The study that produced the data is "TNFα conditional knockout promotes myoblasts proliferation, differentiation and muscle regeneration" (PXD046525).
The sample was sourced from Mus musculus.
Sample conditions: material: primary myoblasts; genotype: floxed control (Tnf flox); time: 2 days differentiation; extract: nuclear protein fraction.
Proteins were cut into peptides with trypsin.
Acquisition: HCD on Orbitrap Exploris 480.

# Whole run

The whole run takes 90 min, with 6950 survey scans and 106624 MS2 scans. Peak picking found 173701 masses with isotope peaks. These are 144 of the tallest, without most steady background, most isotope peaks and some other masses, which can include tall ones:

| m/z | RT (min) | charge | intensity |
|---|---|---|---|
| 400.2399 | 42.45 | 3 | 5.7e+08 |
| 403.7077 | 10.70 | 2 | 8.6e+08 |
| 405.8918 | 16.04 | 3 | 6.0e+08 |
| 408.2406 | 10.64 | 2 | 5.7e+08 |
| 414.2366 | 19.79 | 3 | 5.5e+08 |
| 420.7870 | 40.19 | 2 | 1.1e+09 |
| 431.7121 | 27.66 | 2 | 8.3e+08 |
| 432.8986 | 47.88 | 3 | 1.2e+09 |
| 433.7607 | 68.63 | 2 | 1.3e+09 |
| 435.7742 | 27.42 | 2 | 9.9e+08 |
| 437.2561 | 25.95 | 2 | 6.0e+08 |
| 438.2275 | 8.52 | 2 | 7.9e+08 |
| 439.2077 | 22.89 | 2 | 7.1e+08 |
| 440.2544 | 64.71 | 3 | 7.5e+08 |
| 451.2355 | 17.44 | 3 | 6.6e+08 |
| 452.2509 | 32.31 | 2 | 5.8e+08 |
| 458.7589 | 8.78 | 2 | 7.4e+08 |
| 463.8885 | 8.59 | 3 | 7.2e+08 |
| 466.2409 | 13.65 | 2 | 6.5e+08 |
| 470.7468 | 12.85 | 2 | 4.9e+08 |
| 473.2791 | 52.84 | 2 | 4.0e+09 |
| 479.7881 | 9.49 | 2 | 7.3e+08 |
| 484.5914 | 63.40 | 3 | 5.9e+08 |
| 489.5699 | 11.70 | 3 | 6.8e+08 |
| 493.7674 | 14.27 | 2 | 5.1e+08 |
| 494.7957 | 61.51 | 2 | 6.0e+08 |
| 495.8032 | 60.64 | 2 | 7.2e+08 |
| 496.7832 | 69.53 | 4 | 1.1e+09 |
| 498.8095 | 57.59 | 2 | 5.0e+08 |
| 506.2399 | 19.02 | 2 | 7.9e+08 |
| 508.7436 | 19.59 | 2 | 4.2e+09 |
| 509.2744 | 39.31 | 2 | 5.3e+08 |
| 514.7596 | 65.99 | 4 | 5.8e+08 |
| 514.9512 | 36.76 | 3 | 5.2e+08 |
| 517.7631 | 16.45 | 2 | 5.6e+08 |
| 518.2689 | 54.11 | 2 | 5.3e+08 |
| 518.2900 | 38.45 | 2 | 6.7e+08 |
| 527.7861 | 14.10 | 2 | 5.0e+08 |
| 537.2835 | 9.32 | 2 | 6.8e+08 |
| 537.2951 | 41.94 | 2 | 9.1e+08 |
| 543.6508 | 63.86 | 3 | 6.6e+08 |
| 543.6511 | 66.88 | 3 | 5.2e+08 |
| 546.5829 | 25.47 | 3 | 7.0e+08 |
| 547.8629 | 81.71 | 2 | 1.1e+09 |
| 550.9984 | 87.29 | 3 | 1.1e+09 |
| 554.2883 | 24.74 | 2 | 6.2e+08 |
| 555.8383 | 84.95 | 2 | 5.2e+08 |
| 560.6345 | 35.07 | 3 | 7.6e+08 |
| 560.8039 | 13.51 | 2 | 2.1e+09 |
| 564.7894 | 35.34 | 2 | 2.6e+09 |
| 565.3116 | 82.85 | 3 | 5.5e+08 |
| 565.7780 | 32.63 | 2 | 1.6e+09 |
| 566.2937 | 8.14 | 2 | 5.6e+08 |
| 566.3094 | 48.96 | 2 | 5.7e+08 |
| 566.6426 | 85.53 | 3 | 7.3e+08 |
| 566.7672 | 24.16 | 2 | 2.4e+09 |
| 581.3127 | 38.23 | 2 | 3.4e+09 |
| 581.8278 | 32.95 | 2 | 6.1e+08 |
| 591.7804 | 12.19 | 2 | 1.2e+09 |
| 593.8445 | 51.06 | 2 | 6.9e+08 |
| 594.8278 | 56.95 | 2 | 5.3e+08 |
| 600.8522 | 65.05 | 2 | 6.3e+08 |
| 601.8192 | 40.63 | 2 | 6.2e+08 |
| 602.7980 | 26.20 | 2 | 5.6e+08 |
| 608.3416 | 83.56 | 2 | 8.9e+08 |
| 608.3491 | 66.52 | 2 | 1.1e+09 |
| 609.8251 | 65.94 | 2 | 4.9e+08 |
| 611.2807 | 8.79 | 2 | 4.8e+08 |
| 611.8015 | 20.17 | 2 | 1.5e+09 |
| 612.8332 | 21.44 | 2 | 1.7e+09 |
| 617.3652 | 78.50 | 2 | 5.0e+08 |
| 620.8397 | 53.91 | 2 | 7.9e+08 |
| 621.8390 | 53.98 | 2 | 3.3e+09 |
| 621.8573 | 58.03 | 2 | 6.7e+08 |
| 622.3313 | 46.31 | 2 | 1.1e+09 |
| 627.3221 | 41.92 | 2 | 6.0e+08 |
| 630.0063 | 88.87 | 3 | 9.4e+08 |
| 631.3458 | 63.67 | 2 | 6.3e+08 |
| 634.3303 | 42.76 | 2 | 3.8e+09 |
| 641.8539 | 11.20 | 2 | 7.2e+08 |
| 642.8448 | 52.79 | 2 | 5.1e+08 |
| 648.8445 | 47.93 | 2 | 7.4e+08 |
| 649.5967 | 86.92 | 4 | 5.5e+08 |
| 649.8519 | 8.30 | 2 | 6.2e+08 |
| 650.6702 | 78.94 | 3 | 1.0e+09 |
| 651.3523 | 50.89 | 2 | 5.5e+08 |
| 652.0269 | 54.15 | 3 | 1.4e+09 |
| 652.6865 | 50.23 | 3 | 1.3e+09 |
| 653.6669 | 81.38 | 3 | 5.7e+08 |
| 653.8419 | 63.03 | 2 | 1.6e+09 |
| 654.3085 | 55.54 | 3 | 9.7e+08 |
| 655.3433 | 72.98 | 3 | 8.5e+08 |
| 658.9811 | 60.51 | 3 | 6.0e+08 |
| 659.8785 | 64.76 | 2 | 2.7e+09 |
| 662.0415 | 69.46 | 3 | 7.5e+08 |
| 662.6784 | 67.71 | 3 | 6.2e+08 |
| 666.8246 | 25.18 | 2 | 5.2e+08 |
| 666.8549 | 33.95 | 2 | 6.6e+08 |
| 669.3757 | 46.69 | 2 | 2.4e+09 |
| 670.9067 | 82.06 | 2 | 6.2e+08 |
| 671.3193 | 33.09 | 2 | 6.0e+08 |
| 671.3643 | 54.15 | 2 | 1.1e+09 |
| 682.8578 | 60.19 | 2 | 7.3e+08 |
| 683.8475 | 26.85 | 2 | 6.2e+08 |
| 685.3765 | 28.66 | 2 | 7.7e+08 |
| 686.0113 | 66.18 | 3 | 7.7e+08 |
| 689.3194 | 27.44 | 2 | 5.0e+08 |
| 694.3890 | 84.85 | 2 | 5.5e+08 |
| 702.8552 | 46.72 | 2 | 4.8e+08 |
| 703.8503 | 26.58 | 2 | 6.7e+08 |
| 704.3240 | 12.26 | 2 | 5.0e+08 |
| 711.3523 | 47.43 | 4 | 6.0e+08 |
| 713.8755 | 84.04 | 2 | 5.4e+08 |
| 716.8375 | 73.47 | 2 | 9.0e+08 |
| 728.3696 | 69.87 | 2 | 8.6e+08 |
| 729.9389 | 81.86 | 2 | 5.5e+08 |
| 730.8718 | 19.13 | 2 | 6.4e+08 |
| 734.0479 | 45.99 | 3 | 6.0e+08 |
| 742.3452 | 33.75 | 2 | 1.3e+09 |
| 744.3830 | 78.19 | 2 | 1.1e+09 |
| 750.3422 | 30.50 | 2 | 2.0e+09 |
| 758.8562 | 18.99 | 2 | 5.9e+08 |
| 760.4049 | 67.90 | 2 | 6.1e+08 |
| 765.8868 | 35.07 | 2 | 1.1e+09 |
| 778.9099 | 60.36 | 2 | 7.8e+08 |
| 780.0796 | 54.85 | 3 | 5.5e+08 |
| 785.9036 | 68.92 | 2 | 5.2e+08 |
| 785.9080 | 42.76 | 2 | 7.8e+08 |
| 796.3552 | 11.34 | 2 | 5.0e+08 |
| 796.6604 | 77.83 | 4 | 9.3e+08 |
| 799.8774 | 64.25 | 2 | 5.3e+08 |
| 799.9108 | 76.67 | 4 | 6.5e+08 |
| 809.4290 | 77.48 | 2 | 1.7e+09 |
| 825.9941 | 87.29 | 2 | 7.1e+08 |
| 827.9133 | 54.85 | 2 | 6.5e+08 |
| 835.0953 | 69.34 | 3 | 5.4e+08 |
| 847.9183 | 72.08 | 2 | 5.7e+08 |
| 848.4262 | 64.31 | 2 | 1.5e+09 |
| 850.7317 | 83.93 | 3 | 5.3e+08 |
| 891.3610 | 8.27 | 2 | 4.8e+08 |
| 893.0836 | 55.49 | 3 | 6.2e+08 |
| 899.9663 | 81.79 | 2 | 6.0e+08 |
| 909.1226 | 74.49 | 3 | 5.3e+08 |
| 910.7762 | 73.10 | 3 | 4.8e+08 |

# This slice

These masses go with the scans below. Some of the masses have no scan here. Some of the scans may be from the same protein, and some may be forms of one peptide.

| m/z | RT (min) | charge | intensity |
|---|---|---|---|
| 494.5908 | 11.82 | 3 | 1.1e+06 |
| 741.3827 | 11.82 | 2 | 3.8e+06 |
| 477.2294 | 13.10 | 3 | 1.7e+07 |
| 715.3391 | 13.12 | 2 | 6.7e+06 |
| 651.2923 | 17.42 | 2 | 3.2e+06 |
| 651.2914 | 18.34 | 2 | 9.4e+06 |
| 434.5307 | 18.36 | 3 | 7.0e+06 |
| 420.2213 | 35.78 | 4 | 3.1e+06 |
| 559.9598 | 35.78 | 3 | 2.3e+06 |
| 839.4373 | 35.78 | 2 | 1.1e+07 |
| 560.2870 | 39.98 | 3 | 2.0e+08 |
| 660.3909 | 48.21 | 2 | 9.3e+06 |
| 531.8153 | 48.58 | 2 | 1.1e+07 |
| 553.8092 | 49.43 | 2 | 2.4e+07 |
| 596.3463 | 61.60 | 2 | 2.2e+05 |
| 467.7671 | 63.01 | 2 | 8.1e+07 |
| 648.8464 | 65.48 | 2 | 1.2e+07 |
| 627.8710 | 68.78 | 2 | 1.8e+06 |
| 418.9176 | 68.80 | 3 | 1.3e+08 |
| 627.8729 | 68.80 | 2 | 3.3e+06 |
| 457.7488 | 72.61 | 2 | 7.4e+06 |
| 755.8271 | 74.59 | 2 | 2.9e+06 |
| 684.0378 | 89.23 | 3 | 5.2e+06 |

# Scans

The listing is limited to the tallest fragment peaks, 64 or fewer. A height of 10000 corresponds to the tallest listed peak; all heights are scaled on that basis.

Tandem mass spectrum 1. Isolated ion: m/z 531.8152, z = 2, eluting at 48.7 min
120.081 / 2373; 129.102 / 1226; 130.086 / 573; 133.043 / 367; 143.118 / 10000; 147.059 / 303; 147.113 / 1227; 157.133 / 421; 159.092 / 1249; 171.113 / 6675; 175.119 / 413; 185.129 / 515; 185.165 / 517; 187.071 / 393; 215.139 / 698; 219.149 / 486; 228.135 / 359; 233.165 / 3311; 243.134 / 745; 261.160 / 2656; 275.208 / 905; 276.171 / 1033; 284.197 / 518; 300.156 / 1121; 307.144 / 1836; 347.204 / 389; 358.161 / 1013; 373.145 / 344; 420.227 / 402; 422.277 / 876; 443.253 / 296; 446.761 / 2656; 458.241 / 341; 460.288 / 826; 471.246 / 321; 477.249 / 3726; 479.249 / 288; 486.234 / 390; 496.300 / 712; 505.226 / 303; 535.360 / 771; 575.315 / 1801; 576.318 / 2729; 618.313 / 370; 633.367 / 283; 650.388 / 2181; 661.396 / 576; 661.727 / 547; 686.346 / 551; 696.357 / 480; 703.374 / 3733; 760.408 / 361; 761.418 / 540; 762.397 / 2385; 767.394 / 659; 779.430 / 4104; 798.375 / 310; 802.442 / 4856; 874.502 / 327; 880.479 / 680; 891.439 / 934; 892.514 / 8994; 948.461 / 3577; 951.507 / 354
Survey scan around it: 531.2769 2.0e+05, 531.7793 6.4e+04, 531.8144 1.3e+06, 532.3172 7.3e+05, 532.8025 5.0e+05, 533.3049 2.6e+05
Rank 1: AVLEDIFKK 0.99
Protein: Peptidyl-prolyl cis-trans isomerase FKBP7 (Fkbp7, O54998)
Peak assignments: y1 = 147.113; y2 = 275.208; y3 = 422.277; y4 = 535.360; y5 = 650.388; y6 = 779.430; y7 = 892.514; y7 2+ = 446.761; y8 2+ = 496.300; b2 = 171.113; b3 = 284.197; y1-H2O = 129.102; y1-NH3 = 130.086; y5-NH3 = 633.367; y6-H2O = 761.418; y6-NH3 = 762.397; y7-H2O = 874.502; a2 = 143.118; internal-LE-CO = 215.139; internal-IF-CO = 233.165; internal-LE = 243.134; internal-IF = 261.160; internal-FK = 276.171; internal-LED = 358.161; internal-LEDI = 471.246; internal-EDIF = 505.226; imm(F) = 120.081
Probable second peptide in the scan: LGEWVGLC(+57.02)K/2 at m/z 531.28, with b3 = 300.156; y2 = 307.144; y3 = 420.227; y4 = 477.249; b4 = 486.234; y5 = 576.318; y7 = 891.439; y8 = 948.461

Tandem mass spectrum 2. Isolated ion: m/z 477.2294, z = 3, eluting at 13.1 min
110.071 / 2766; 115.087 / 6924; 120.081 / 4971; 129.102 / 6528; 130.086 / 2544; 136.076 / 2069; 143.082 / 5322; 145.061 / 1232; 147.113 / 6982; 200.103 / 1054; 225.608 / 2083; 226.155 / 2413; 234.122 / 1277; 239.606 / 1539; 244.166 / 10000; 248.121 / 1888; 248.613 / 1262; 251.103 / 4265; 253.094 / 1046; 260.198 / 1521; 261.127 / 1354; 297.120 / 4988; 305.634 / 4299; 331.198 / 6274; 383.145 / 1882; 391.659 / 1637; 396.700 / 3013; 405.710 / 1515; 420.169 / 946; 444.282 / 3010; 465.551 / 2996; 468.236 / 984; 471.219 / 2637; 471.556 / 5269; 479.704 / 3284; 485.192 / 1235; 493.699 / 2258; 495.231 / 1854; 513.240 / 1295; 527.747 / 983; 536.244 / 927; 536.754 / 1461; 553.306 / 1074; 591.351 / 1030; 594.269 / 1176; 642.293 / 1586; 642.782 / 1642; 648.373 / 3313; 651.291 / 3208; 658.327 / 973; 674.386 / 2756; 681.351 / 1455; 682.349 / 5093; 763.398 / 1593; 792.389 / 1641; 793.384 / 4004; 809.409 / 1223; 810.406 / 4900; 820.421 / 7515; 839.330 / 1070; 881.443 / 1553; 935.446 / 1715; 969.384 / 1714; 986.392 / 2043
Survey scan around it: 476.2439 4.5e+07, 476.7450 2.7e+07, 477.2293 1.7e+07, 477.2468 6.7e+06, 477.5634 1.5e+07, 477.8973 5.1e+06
Rank 1: KNDHN(+0.98)GDGFISPK 0.99
Protein: Peptidyl-prolyl cis-trans isomerase FKBP7 (Fkbp7, O54998)
Peak assignments: y1 = 147.113; y2 = 244.166; y3 = 331.198; y4 = 444.282; y5 = 591.351; y6 = 648.373; y7 = 763.398; y8 = 820.421; y9 = 935.446; y10 2+ = 536.754; y11 2+ = 594.269; y12 2+ = 651.291; b4 = 495.231; b4 2+ = 248.121; b5 2+ = 305.634; b7 2+ = 391.659; b8 = 839.330; b8 2+ = 420.169; b9 = 986.392; b9 2+ = 493.699; b12 2+ = 642.293; y1-H2O = 129.102; y1-NH3 = 130.086; y2-H2O = 226.155; y10-H2O 2+ = 527.747; y12-NH3 2+ = 642.782; b4-NH3 2+ = 239.606; b5-NH3 2+ = 297.120; b7-NH3 2+ = 383.145; b9-NH3 = 969.384; b9-NH3 2+ = 485.192; precursor-H2O 3+ = 471.219; precursor-NH3 3+ = 471.556; internal-DH = 253.094; imm(H) = 110.071; imm(F) = 120.081

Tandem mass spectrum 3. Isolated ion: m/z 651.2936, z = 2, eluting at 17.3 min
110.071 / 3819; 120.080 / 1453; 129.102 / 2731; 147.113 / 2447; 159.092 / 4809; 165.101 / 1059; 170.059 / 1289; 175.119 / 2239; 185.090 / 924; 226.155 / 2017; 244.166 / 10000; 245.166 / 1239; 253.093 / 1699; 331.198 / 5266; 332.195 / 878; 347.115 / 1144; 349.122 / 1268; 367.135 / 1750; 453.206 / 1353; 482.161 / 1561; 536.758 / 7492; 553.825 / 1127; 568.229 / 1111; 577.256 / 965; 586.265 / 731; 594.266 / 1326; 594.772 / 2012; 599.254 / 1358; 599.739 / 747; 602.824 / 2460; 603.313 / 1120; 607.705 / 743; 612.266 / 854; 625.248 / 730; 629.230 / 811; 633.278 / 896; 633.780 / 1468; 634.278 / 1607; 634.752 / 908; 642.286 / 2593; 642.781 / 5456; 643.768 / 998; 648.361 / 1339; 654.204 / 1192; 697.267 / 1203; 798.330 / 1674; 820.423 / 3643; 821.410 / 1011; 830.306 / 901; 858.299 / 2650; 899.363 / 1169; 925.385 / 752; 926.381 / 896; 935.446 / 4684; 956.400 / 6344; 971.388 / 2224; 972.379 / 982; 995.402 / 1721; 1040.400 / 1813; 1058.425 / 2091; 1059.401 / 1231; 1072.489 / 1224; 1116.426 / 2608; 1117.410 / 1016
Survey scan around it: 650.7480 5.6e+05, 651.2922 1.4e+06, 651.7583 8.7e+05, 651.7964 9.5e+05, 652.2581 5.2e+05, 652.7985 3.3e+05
Relative to scan 2, this peptide measures about 128.09 Da lighter. Recurring here: that scan's y1, y2, y3, y6, y8, y9, y10 2+ and y11 2+. Moved by the same mass: that scan's b4 to 367.135 (b3 here), b9 to 858.299 (b8 here).
Rank 1: NDHN(+0.98)GDGFISPK 0.99
Protein: Peptidyl-prolyl cis-trans isomerase FKBP7 (Fkbp7, O54998)
Peak assignments: y1 = 147.113; y2 = 244.166; y3 = 331.198; y6 = 648.361; y8 = 820.423; y9 = 935.446; y10 = 1072.489; y10 2+ = 536.758; y11 2+ = 594.266; b3 = 367.135; b4 = 482.161; b6 = 654.204; b8 = 858.299; b9 = 971.388; b10 = 1058.425; y1-H2O = 129.102; y2-H2O = 226.155; b3-H2O = 349.122; b7-H2O 2+ = 347.115; b10-H2O = 1040.400; a8 = 830.306; precursor-H2O 2+ = 642.286; precursor-NH3 2+ = 642.781; internal-SP = 185.090; internal-DH = 253.093; imm(H) = 110.071; imm(F) = 120.080

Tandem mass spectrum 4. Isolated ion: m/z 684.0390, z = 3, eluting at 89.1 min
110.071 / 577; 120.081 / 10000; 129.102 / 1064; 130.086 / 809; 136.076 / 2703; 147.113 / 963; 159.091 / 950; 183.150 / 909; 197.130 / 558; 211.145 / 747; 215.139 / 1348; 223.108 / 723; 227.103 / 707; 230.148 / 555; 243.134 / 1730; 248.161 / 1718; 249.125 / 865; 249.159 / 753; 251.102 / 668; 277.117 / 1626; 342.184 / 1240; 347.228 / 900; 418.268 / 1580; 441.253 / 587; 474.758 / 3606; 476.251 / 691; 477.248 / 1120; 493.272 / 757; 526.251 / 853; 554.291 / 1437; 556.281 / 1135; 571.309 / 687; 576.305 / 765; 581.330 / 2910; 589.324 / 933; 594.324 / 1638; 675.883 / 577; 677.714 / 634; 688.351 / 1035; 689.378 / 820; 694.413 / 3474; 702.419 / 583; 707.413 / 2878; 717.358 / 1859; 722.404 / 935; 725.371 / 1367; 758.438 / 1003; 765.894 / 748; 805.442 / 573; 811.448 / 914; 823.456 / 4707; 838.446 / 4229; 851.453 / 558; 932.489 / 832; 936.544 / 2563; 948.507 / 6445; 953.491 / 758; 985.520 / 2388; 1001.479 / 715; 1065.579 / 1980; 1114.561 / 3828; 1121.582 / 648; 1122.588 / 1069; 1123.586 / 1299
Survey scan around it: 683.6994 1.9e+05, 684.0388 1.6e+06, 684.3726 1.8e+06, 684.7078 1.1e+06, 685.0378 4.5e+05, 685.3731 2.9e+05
Rank 1: IPPNATLMFEIELYAVTK 0.99
Protein: Peptidyl-prolyl cis-trans isomerase FKBP7 (Fkbp7, O54998)
Peak assignments: y1 = 147.113; y2 = 248.161; y3 = 347.228; y4 = 418.268; y5 = 581.330; y6 = 694.413; y7 = 823.456; y8 = 936.544; y9 = 1065.579; b2 = 211.145; b5 = 493.272; b6 = 594.324; b7 = 707.413; b8 = 838.446; b9 = 985.520; b10 = 1114.561; y1-H2O = 129.102; y1-NH3 = 130.086; y2-H2O = 230.148; y7-H2O = 805.442; b5-NH3 = 476.251; a2 = 183.150; internal-TL-H2O = 197.130; internal-TL = 215.139; internal-EI = 243.134; internal-FE-CO = 249.125; internal-FE = 277.117; imm(F) = 120.081; imm(Y) = 136.076

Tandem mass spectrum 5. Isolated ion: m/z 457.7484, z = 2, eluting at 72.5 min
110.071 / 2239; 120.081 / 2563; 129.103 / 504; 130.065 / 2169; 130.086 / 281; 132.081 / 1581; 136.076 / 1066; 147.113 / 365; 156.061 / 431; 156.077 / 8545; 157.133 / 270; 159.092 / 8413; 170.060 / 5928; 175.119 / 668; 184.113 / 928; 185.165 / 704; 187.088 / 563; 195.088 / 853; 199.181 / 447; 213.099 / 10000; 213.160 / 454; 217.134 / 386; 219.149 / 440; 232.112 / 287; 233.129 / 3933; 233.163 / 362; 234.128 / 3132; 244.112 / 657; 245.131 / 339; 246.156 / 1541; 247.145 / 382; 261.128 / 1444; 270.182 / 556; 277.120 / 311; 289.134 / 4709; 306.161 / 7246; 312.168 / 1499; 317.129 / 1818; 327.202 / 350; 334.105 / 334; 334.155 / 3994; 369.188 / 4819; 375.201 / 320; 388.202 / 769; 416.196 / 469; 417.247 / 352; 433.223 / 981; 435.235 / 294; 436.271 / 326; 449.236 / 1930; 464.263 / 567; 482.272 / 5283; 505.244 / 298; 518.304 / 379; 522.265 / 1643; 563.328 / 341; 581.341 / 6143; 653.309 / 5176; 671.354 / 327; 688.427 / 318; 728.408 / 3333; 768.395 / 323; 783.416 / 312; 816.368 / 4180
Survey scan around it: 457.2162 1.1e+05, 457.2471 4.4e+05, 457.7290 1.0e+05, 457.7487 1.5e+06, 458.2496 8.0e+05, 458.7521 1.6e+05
Rank 1: WFVLGVGH 0.99
Protein: Peptidyl-prolyl cis-trans isomerase FKBP7 (Fkbp7, O54998)
Peak assignments: y1 = 156.077; y2 = 213.099; y3 = 312.168; y4 = 369.188; y5 = 482.272; y6 = 581.341; y7 = 728.408; b2 = 334.155; b3 = 433.223; y2-H2O = 195.088; a2 = 306.161; precursor-NH3 2+ = 449.236; internal-VL-CO = 185.165; internal-VL = 213.160; internal-FV-CO = 219.149; internal-FV = 247.145; internal-VLG = 270.182; internal-LGVG = 327.202; internal-FVLG = 417.247; imm(H) = 110.071; imm(F) = 120.081; imm(W) = 159.092

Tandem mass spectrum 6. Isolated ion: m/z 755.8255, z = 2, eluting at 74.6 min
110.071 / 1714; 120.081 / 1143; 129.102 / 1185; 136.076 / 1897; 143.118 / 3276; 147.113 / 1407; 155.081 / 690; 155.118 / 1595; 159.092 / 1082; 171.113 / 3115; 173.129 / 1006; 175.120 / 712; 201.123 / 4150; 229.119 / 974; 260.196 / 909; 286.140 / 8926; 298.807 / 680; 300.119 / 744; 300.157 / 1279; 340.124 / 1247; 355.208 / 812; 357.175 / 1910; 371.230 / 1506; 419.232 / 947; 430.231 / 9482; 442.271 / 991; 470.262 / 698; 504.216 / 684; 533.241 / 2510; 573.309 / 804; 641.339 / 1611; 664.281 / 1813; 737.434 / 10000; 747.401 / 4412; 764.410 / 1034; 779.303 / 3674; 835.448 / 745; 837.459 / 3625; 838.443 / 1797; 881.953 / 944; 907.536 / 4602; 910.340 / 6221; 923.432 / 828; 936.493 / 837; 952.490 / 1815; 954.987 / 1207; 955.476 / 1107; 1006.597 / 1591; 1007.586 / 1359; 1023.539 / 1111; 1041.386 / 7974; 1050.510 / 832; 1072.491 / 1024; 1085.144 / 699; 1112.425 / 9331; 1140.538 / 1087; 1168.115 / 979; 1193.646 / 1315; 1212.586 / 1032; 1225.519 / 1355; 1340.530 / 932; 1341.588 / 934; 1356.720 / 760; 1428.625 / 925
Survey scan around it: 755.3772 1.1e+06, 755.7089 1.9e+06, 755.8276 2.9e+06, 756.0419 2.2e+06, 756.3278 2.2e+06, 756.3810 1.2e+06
Rank 1: GLDIAMMDMCPGEK 0.99
Protein: Peptidyl-prolyl cis-trans isomerase FKBP7 (Fkbp7, O54998)
Peak assignments: y1 = 147.113; y4 = 430.231; y5 = 533.241; y6 = 664.281; y7 = 779.303; y8 = 910.340; y9 = 1041.386; y10 = 1112.425; y11 = 1225.519; y12 = 1340.530; b2 = 171.113; b3 = 286.140; b5 = 470.262; y1-H2O = 129.102; a2 = 143.118; internal-PG = 155.081; internal-LD-CO = 201.123; internal-LD = 229.119; internal-DIA = 300.157

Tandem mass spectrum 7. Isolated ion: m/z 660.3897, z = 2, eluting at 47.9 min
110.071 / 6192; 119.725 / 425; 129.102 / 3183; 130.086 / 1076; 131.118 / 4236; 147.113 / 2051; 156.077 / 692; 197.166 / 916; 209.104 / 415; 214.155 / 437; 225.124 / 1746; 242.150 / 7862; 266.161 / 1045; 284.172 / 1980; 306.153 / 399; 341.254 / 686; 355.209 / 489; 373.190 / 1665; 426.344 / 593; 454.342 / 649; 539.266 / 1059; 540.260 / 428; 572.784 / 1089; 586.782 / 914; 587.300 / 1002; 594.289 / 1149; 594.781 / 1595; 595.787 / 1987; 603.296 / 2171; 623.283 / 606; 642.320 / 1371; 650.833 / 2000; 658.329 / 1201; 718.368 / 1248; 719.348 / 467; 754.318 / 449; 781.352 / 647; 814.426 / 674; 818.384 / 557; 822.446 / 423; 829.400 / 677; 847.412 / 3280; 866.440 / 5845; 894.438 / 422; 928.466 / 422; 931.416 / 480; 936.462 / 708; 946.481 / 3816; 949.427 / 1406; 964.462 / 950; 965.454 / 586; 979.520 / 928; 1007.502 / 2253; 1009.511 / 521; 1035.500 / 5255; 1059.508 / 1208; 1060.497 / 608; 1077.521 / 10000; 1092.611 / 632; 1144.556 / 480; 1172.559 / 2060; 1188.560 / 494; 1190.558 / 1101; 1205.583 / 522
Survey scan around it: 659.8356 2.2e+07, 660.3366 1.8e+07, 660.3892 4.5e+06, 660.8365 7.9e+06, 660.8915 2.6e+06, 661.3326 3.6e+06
Rank 1: KVIIPPSFAYGK 0.90
Protein: Peptidyl-prolyl cis-trans isomerase FKBP7 (Fkbp7, O54998)
Peak assignments: y1 = 147.113; y8 = 866.440; y9 = 979.520; y10 = 1092.611; b3 = 341.254; b4 = 454.342; y1-H2O = 129.102; y1-NH3 = 130.086; a4 = 426.344

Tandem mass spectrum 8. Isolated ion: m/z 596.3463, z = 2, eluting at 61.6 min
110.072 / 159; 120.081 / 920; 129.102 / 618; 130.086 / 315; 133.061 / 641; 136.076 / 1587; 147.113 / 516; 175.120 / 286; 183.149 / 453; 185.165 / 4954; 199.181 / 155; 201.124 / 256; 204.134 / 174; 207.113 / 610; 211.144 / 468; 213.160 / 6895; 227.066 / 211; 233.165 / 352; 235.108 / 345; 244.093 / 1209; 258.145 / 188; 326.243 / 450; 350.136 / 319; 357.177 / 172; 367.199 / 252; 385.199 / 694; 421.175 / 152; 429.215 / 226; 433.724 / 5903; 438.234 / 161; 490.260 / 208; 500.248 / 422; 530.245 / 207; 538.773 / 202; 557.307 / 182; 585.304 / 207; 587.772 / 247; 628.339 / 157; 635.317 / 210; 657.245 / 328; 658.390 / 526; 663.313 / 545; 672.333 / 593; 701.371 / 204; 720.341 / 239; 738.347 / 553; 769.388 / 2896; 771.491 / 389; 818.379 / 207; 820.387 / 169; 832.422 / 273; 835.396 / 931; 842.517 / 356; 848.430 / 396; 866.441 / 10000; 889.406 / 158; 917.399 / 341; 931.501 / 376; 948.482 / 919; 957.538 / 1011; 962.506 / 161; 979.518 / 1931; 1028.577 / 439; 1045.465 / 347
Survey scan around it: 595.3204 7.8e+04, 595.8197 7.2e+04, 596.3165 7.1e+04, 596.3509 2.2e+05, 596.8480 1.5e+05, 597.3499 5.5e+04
Against scan 7, this peptide measures about 128.09 Da lighter. The peaks in common include that scan's y1, y8 and y9. Moved by the same mass: that scan's b3 to 213.160 (b2 here).
Rank 1: VIIPPSFAYGK 0.99
Protein: Peptidyl-prolyl cis-trans isomerase FKBP7 (Fkbp7, O54998)
Peak assignments: y1 = 147.113; y2 = 204.134; y3 = 367.199; y4 = 438.234; y5 = 585.304; y6 = 672.333; y7 = 769.388; y7 2+ = 385.199; y8 = 866.441; y8 2+ = 433.724; y9 = 979.518; b2 = 213.160; b3 = 326.243; y1-H2O = 129.102; y1-NH3 = 130.086; y8-H2O = 848.430; y9-NH3 = 962.506; a2 = 185.165; internal-IP-CO = 183.149; internal-SF-CO = 207.113; internal-IP = 211.144; internal-SF = 235.108; internal-PPSF = 429.215; internal-PPSFA = 500.248; internal-PPSFAY = 663.313; imm(F) = 120.081; imm(Y) = 136.076

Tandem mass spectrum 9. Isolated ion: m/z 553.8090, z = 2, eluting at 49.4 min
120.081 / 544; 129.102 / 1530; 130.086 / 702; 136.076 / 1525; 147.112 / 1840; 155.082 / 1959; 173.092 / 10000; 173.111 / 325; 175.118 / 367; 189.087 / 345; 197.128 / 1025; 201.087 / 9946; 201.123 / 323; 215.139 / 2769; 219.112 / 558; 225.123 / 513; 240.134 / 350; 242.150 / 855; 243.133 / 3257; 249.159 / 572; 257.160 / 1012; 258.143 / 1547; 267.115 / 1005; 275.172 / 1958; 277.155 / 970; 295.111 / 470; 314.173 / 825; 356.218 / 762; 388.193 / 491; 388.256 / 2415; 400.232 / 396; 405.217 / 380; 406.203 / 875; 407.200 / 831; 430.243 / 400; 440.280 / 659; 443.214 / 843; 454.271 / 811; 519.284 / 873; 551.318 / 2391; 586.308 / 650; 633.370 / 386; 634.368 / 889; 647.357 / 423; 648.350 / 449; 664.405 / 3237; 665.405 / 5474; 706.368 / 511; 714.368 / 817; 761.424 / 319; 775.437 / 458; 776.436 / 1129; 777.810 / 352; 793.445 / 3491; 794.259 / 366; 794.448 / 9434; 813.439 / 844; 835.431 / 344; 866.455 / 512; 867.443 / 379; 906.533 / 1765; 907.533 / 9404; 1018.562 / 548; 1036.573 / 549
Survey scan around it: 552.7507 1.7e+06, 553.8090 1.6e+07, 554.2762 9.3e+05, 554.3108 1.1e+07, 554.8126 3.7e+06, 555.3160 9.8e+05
Rank 1: AEIELYLQK 0.99
Protein: Peptidyl-prolyl cis-trans isomerase FKBP7 (Fkbp7, O54998)
Peak assignments: y1 = 147.112; y2 = 275.172; y3 = 388.256; y4 = 551.318; y5 = 664.405; y6 = 793.445; y7 = 906.533; b2 = 201.087; b3 = 314.173; b4 = 443.214; y1-H2O = 129.102; y1-NH3 = 130.086; y2-H2O = 257.160; y2-NH3 = 258.143; y6-H2O = 775.437; a2 = 173.092; internal-EI-CO = 215.139; internal-EI-H2O = 225.123; internal-LQ = 242.150; internal-EI = 243.133; internal-LY-CO = 249.159; internal-LY = 277.155; internal-IEL = 356.218; internal-YLQ = 405.217; internal-IELY = 519.284; imm(Y) = 136.076

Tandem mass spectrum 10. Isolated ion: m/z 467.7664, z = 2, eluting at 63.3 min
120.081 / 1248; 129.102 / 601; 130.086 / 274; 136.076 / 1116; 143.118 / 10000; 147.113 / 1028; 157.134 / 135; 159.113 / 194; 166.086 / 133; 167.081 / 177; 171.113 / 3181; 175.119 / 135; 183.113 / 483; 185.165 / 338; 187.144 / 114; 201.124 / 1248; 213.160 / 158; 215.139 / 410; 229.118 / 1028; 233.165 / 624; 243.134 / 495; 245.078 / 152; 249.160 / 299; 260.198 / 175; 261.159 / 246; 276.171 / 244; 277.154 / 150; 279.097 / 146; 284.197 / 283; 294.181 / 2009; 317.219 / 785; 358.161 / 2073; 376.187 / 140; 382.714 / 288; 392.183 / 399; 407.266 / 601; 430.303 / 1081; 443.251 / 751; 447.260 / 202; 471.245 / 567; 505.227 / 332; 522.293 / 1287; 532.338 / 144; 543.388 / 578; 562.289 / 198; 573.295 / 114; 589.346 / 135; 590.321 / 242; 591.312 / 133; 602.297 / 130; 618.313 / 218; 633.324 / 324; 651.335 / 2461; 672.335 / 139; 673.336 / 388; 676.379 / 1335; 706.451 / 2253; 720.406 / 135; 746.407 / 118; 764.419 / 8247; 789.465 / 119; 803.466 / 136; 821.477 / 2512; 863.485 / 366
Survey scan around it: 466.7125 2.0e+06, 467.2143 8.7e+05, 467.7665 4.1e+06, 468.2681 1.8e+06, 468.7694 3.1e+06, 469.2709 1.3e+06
Relative to scan 1, this peptide measures about 128.10 Da lighter. Shared peaks include that scan's b2, b3 and y1. Shifted by that mass: that scan's y3 to 294.181 (y2 here), y4 to 407.266 (y3 here), y5 to 522.293 (y4 here), y6 to 651.335 (y5 here), y7 to 764.419 (y6 here).
Rank 1: AVLEDIFK 0.99
Protein: Peptidyl-prolyl cis-trans isomerase FKBP7 (Fkbp7, O54998)
Peak assignments: y1 = 147.113; y2 = 294.181; y3 = 407.266; y4 = 522.293; y5 = 651.335; y6 = 764.419; y6 2+ = 382.714; y7 = 863.485; b2 = 171.113; b3 = 284.197; y1-H2O = 129.102; y1-NH3 = 130.086; y2-H2O = 276.171; y2-NH3 = 277.154; y5-H2O = 633.324; y6-H2O = 746.407; a2 = 143.118; internal-VL-CO = 185.165; internal-VL = 213.160; internal-LE-CO = 215.139; internal-IF-CO = 233.165; internal-LE = 243.134; internal-ED = 245.078; internal-IF = 261.159; internal-LED = 358.161; internal-DIF = 376.187; internal-LEDI = 471.245; internal-EDIF = 505.227; imm(F) = 120.081
Probable second peptide in the scan: LDYILGLK/2 at m/z 467.78, with b2 = 229.118; y2 = 260.198; y3 = 317.219; b3 = 392.183; y4 = 430.303; y5 = 543.388; y6 = 706.451; y7 = 821.477

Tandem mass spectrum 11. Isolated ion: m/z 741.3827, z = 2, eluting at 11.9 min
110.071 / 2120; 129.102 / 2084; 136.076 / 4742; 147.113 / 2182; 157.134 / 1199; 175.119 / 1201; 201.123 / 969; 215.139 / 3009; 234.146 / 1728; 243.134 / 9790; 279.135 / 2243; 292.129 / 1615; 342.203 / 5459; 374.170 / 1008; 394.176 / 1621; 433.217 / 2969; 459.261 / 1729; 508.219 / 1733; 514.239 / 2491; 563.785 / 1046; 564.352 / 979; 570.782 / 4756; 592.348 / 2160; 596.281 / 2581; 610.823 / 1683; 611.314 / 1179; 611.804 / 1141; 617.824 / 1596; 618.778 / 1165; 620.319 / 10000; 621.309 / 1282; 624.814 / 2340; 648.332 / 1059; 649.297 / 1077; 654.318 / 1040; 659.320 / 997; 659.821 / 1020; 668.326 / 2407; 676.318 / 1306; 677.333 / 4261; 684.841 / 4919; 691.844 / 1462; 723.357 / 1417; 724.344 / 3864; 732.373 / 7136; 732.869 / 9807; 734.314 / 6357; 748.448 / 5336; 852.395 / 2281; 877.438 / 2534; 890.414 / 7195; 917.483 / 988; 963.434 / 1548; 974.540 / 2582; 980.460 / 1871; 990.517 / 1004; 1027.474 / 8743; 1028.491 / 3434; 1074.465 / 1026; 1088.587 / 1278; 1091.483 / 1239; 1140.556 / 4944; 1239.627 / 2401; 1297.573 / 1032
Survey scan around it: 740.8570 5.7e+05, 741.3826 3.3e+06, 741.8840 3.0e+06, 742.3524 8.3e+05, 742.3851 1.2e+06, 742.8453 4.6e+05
Rank 1: IEVLHRPENC(+57.02)SK 0.99
Protein: Peptidyl-prolyl cis-trans isomerase FKBP7 (Fkbp7, O54998)
Peak assignments: y1 = 147.113; y2 = 234.146; y3 = 394.176; y4 = 508.219; y6 = 734.314; y7 = 890.414; y8 = 1027.474; y8 2+ = 514.239; y9 = 1140.556; y9 2+ = 570.782; y10 = 1239.627; y10 2+ = 620.319; y11 2+ = 684.841; b2 = 243.134; b3 = 342.203; b5 = 592.348; b6 = 748.448; b8 = 974.540; b9 = 1088.587; b10 2+ = 624.814; b11 2+ = 668.326; y1-H2O = 129.102; y10-H2O 2+ = 611.314; y10-NH3 2+ = 611.804; y11-NH3 2+ = 676.318; b11-H2O 2+ = 659.320; b11-NH3 2+ = 659.821; a2 = 215.139; a5 = 564.352; precursor-H2O 2+ = 732.373; precursor-NH3 2+ = 732.869; imm(H) = 110.071

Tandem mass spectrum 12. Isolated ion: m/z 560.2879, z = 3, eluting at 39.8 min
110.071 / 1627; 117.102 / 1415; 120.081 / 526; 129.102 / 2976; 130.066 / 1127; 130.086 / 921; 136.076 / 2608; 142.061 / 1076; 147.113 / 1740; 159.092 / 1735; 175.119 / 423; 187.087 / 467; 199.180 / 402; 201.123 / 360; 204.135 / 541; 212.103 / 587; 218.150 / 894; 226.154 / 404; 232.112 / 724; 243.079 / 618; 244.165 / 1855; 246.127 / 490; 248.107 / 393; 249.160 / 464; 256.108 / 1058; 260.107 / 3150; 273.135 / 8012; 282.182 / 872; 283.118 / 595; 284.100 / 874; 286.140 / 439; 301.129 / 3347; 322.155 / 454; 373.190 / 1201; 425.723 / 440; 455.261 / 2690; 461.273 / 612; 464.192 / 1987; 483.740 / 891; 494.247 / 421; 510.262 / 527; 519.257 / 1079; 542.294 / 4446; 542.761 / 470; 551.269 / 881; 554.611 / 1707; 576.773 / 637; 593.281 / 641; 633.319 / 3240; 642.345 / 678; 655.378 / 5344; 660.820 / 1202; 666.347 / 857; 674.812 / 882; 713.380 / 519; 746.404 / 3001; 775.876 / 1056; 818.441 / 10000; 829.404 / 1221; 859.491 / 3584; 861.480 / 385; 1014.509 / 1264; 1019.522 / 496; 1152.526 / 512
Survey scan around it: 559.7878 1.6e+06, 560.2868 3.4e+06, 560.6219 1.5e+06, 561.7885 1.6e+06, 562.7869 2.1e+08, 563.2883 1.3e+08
Rank 1: KGDLLN(+0.98)AHYDGYLAK 0.99
Protein: Peptidyl-prolyl cis-trans isomerase FKBP7 (Fkbp7, O54998)
Peak assignments: y1 = 147.113; y2 = 218.150; y6 = 666.347; y7 = 829.404; y8 2+ = 483.740; y9 2+ = 519.257; y10 = 1152.526; y10 2+ = 576.773; y11 2+ = 633.319; y14 2+ = 775.876; b6 = 642.345; b7 = 713.380; b8 2+ = 425.723; b11 2+ = 593.281; b12 2+ = 674.812; y1-H2O = 129.102; y1-NH3 = 130.086; y2-NH3 = 201.123; precursor-NH3 3+ = 554.611; internal-GDL = 286.140; imm(H) = 110.071; imm(Y) = 136.076

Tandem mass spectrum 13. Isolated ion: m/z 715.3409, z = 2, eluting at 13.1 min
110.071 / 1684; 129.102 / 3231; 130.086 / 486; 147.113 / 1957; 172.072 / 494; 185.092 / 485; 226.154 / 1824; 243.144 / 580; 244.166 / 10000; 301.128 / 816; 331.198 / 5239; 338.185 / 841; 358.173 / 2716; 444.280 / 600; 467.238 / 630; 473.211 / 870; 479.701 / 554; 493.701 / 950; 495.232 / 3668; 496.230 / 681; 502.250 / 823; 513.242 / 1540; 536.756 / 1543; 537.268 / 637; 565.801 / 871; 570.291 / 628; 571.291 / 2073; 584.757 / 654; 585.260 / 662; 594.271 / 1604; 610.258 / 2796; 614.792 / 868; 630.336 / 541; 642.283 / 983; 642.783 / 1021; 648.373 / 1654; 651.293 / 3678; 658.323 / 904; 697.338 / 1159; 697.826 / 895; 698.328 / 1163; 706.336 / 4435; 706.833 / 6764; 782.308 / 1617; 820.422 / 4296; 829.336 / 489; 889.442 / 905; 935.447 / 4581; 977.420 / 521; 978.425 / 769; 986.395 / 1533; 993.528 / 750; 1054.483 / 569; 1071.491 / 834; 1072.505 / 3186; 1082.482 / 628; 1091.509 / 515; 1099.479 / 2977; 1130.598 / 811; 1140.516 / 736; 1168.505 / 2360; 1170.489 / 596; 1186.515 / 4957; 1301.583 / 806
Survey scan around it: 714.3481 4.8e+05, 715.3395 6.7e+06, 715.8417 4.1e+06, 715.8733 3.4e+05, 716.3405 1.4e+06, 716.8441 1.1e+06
Same neutral mass as scan 2, at another charge and at about the same time. Recurring here: scan 2's y3, y4, y6, y8, y9, y10 2+, y11 2+ and y12 2+.
Rank 1: KNDHN(+0.98)GDGFISPK 0.99
Protein: Peptidyl-prolyl cis-trans isomerase FKBP7 (Fkbp7, O54998)
Peak assignments: y1 = 147.113; y2 = 244.166; y3 = 331.198; y4 = 444.280; y6 = 648.373; y8 = 820.422; y9 = 935.447; y10 = 1072.505; y10 2+ = 536.756; y11 2+ = 594.271; y12 = 1301.583; y12 2+ = 651.293; b2 = 243.144; b3 = 358.173; b4 = 495.232; b5 = 610.258; b7 = 782.308; b9 = 986.395; b9 2+ = 493.701; b10 = 1099.479; b11 = 1186.515; b12 2+ = 642.283; y1-H2O = 129.102; y1-NH3 = 130.086; y2-H2O = 226.154; y11-H2O 2+ = 585.260; y12-NH3 2+ = 642.783; b11-H2O = 1168.505; b11-H2O 2+ = 584.757; a4 = 467.238; a10 = 1071.491; precursor-H2O 2+ = 706.336; precursor-NH3 2+ = 706.833; internal-SP = 185.092; imm(H) = 110.071

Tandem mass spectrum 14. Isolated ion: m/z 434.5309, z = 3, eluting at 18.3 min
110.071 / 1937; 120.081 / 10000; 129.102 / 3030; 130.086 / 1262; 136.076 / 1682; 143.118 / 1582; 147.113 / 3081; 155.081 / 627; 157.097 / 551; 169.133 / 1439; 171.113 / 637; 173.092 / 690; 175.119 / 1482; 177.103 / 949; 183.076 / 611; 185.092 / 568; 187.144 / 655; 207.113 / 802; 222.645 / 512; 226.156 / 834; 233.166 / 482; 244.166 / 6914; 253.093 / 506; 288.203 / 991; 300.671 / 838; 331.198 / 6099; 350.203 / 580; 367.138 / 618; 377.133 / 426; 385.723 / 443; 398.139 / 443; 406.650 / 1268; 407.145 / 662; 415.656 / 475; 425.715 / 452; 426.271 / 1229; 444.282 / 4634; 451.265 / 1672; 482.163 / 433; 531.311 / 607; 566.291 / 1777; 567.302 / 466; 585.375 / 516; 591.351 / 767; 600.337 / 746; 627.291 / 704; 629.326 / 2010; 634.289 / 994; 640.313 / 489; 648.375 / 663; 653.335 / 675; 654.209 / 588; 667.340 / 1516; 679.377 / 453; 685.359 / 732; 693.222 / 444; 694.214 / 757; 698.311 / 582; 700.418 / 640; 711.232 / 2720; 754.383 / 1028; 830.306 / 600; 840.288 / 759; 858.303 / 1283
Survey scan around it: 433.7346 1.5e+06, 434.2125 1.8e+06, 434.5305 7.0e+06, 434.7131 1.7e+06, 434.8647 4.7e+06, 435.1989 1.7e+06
The same neutral mass as scan 3, in a different charge state. Recurring here: scan 3's b3, b4, b6, b8, y1, y2, y3 and y6.
Rank 1: NDHN(+0.98)GDGFISPK 0.95 or N(+0.98)DHNGDGFISPK 0.05
Protein: Peptidyl-prolyl cis-trans isomerase FKBP7 (Fkbp7, O54998)
Peak assignments (first sequence): y1 = 147.113; y2 = 244.166; y3 = 331.198; y4 = 444.282; y4 2+ = 222.645; y5 = 591.351; y6 = 648.375; b3 = 367.138; b4 = 482.163; b6 = 654.209; b7 = 711.232; b8 = 858.303; y1-H2O = 129.102; y1-NH3 = 130.086; y2-H2O = 226.156; y3-H2O 2+ = 157.097; y4-H2O = 426.271; b7-H2O = 693.222; b8-H2O = 840.288; a8 = 830.306; internal-SP = 185.092; internal-DH = 253.093; imm(H) = 110.071; imm(F) = 120.081

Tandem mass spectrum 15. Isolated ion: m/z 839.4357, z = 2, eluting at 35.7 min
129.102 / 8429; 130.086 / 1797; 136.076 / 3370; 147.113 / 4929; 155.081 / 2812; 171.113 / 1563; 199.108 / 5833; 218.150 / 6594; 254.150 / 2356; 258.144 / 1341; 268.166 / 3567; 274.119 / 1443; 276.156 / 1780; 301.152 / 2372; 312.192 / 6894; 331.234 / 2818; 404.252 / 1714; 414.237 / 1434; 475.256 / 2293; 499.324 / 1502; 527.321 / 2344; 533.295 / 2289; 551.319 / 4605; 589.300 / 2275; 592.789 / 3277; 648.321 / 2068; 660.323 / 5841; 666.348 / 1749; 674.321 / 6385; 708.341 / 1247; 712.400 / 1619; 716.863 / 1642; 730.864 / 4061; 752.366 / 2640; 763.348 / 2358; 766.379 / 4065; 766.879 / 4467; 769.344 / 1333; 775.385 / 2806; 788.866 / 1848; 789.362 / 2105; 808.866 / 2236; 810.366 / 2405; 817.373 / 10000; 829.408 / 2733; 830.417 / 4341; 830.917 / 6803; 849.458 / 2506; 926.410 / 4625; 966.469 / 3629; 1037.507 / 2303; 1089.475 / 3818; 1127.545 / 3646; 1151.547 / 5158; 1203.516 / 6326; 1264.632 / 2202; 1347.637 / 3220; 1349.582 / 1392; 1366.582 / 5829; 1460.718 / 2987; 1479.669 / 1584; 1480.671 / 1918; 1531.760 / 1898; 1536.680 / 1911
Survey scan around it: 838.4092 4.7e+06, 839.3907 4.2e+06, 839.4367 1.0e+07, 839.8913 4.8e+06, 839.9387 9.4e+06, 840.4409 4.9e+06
Against scan 12, the neutral mass is about 0.99 Da lighter. Recurring here: scan 12's y1, y2, y6 and y7. Shifted by that mass, divided by the ion's charge: scan 12's b7 to 712.400, b11 2+ to 592.789, b12 2+ to 674.321, y10 to 1151.547, y14 2+ to 775.385.
Rank 1: KGDLLNAHYDGYLAK 0.99
Protein: Peptidyl-prolyl cis-trans isomerase FKBP7 (Fkbp7, O54998)
Peak assignments: y1 = 147.113; y2 = 218.150; y3 = 331.234; y5 = 551.319; y6 = 666.348; y7 = 829.408; y8 = 966.469; y9 = 1037.507; y10 = 1151.547; y11 = 1264.632; y14 2+ = 775.385; b3 = 301.152; b4 = 414.237; b5 = 527.321; b7 = 712.400; b8 = 849.458; b10 = 1127.545; b11 2+ = 592.789; b12 = 1347.637; b12 2+ = 674.321; b13 = 1460.718; b13 2+ = 730.864; b14 = 1531.760; b14 2+ = 766.379; y1-H2O = 129.102; y1-NH3 = 130.086; y14-NH3 2+ = 766.879; a5 = 499.324; precursor-NH3 2+ = 830.917; imm(Y) = 136.076

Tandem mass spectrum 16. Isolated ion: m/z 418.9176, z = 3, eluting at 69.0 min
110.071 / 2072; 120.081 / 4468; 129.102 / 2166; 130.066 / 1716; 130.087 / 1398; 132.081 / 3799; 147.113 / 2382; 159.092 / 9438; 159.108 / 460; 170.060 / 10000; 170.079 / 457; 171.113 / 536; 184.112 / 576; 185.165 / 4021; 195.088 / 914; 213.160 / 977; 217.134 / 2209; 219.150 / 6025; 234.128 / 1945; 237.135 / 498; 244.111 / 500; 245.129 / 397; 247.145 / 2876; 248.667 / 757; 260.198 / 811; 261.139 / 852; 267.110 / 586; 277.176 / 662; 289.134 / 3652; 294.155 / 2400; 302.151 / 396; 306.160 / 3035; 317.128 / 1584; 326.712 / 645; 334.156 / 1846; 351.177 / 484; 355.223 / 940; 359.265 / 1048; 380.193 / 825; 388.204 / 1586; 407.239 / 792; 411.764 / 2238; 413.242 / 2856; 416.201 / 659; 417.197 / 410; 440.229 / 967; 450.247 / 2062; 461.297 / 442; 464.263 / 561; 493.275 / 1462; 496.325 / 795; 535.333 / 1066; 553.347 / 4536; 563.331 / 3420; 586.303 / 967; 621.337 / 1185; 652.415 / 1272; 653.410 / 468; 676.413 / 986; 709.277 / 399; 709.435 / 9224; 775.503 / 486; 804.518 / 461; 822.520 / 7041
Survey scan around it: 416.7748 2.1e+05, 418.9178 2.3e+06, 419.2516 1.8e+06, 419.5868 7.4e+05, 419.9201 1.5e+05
Against scan 5, this peptide measures about 340.25 Da heavier. The peaks in common include that scan's b2. Moved by the same mass: that scan's y1 to 496.325 (y4 here), y2 to 553.347 (y5 here), y3 to 652.415 (y6 here), y4 to 709.435 (y7 here), y5 to 822.520 (y8 here).
Rank 1: WFVLGVGHVIK 0.99
Protein: Peptidyl-prolyl cis-trans isomerase FKBP7 (Fkbp7, O54998)
Peak assignments: y1 = 147.113; y2 = 260.198; y3 = 359.265; y4 = 496.325; y4 2+ = 248.667; y5 = 553.347; y5 2+ = 277.176; y6 = 652.415; y6 2+ = 326.712; y7 = 709.435; y7 2+ = 355.223; y8 = 822.520; y8 2+ = 411.764; y9 2+ = 461.297; b2 = 334.156; y1-H2O = 129.102; y1-NH3 = 130.087; a2 = 306.160; precursor-NH3 3+ = 413.242; internal-LG = 171.113; internal-VL-CO = 185.165; internal-GH = 195.088; internal-VL = 213.160; internal-FV-CO = 219.150; internal-HV = 237.135; internal-FV = 247.145; internal-VGH = 294.155; internal-GVGH = 351.177; internal-GHVI = 407.239; imm(H) = 110.071; imm(F) = 120.081; imm(W) = 159.092

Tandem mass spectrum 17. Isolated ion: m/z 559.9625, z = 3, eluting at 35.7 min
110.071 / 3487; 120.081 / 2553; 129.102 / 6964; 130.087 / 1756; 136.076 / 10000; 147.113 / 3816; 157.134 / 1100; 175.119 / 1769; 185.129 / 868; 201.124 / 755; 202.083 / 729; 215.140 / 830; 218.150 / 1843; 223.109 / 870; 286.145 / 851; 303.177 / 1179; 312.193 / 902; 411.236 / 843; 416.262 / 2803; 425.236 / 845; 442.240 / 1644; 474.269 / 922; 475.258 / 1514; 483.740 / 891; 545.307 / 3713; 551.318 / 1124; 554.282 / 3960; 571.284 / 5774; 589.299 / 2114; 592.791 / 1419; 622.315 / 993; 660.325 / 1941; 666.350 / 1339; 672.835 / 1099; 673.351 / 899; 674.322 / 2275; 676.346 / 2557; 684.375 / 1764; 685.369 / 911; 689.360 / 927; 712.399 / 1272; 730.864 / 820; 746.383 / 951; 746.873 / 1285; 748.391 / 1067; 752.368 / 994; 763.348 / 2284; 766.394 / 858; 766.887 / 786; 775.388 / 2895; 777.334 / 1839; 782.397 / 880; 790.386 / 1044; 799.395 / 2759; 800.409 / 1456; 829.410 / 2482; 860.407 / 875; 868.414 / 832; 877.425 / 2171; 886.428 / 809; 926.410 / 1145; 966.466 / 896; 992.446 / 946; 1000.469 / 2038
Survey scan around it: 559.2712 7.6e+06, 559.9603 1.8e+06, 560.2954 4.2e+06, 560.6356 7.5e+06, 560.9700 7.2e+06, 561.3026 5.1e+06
The same neutral mass as scan 15, at another charge and at about the same time. Shared peaks include scan 15's b14 2+, y1, y2, y5, y6, y7, y8 and y14 2+.
Rank 1: KGDLLNAHYDGYLAK 0.90
Protein: Peptidyl-prolyl cis-trans isomerase FKBP7 (Fkbp7, O54998)
Peak assignments: y1 = 147.113; y2 = 218.150; y5 = 551.318; y6 = 666.350; y7 = 829.410; y8 = 966.466; y8 2+ = 483.740; y12 2+ = 689.360; y13 2+ = 746.873; y14 2+ = 775.388; b7 = 712.399; b8 2+ = 425.236; b11 2+ = 592.791; b12 2+ = 674.322; b13 2+ = 730.864; b14 2+ = 766.394; y1-H2O = 129.102; y1-NH3 = 130.087; y2-NH3 = 201.124; y14-NH3 2+ = 766.887; precursor-NH3 3+ = 554.282; imm(H) = 110.071; imm(Y) = 136.076
Probable second peptide in the scan: RIGDELDSNMELQR/3 at m/z 559.27, with y1 = 175.119; y2 = 303.177; y3 = 416.262; b4 = 442.240; y4 = 545.307; b5 = 571.284; y5 = 676.346; y6 = 790.386; b7 = 799.395; y7 = 877.425; b8 = 886.428; y8 = 992.446; b9 = 1000.469

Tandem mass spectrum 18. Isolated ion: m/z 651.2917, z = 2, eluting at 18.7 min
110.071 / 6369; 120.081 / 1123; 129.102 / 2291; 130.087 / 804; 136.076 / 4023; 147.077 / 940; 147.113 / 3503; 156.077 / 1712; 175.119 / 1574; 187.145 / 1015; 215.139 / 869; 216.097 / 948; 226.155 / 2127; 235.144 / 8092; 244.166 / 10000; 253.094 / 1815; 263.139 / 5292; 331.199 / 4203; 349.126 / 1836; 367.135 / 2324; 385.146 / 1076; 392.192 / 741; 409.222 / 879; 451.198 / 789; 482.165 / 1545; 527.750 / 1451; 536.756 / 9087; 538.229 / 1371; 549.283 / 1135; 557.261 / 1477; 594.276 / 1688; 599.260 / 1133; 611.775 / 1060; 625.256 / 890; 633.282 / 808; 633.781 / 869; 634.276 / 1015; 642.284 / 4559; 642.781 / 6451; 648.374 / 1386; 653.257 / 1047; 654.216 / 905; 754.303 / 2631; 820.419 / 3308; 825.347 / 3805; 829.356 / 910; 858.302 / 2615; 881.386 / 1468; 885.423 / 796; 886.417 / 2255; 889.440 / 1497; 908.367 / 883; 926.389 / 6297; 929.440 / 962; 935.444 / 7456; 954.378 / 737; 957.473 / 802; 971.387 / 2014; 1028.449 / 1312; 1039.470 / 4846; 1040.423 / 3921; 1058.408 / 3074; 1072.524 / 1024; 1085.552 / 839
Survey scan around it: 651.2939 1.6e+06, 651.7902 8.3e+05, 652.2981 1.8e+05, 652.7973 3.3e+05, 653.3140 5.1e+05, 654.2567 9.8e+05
The same neutral mass as scan 14, at another charge and at about the same time. Recurring here: that scan's b3, b4, b6, b8, y1, y2, y3 and y6.
Rank 1: NDHN(+0.98)GDGFISPK 0.99
Protein: Peptidyl-prolyl cis-trans isomerase FKBP7 (Fkbp7, O54998)
Peak assignments: y1 = 147.113; y2 = 244.166; y3 = 331.199; y6 = 648.374; y8 = 820.419; y9 = 935.444; y10 = 1072.524; y10 2+ = 536.756; y11 2+ = 594.276; b3 = 367.135; b4 = 482.165; b6 = 654.216; b8 = 858.302; b9 = 971.387; b10 = 1058.408; y1-H2O = 129.102; y1-NH3 = 130.087; y2-H2O = 226.155; y10-H2O 2+ = 527.750; b3-H2O = 349.126; b10-H2O = 1040.423; precursor-H2O 2+ = 642.284; precursor-NH3 2+ = 642.781; internal-DH = 253.094; imm(H) = 110.071; imm(F) = 120.081

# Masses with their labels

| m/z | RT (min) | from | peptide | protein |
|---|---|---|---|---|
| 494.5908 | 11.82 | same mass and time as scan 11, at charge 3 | IEVLHRPENC(+57.02)SK | Fkbp7 |
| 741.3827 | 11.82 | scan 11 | IEVLHRPENC(+57.02)SK | Fkbp7 |
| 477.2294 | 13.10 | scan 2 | KNDHN(+0.98)GDGFISPK | Fkbp7 |
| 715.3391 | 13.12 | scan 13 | KNDHN(+0.98)GDGFISPK | Fkbp7 |
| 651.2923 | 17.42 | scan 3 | NDHN(+0.98)GDGFISPK | Fkbp7 |
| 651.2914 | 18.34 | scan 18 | NDHN(+0.98)GDGFISPK | Fkbp7 |
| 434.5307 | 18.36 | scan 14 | NDHN(+0.98)GDGFISPK (site uncertain) | Fkbp7 |
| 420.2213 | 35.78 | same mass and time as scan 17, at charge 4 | KGDLLNAHYDGYLAK | Fkbp7 |
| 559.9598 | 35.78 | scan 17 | KGDLLNAHYDGYLAK | Fkbp7 |
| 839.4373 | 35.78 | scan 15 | KGDLLNAHYDGYLAK | Fkbp7 |
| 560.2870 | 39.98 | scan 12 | KGDLLN(+0.98)AHYDGYLAK | Fkbp7 |
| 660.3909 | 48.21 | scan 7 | KVIIPPSFAYGK | Fkbp7 |
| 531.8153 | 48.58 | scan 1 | AVLEDIFKK | Fkbp7 |
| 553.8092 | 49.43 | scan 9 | AEIELYLQK | Fkbp7 |
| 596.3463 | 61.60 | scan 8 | VIIPPSFAYGK | Fkbp7 |
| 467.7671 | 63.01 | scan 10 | AVLEDIFK | Fkbp7 |
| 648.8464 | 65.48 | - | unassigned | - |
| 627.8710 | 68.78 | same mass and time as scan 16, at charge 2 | WFVLGVGHVIK | Fkbp7 |
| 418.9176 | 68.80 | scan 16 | WFVLGVGHVIK | Fkbp7 |
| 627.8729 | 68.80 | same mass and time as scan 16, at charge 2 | WFVLGVGHVIK | Fkbp7 |
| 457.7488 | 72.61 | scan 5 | WFVLGVGH | Fkbp7 |
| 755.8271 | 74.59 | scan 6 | GLDIAMMDMCPGEK | Fkbp7 |
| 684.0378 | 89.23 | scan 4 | IPPNATLMFEIELYAVTK | Fkbp7 |

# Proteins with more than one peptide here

- Scans 1, 2, 3, 4, 5, 6, 7, 8, 9, 10, 11, 12, 13, 14, 15, 16, 17 and 18: 13 peptides of Peptidyl-prolyl cis-trans isomerase FKBP7 (Fkbp7, O54998). These scans cover residues 33-44, 48-62, 80-104, 106-117, 125-142, 164-172 and 188-208 of its 218 residues.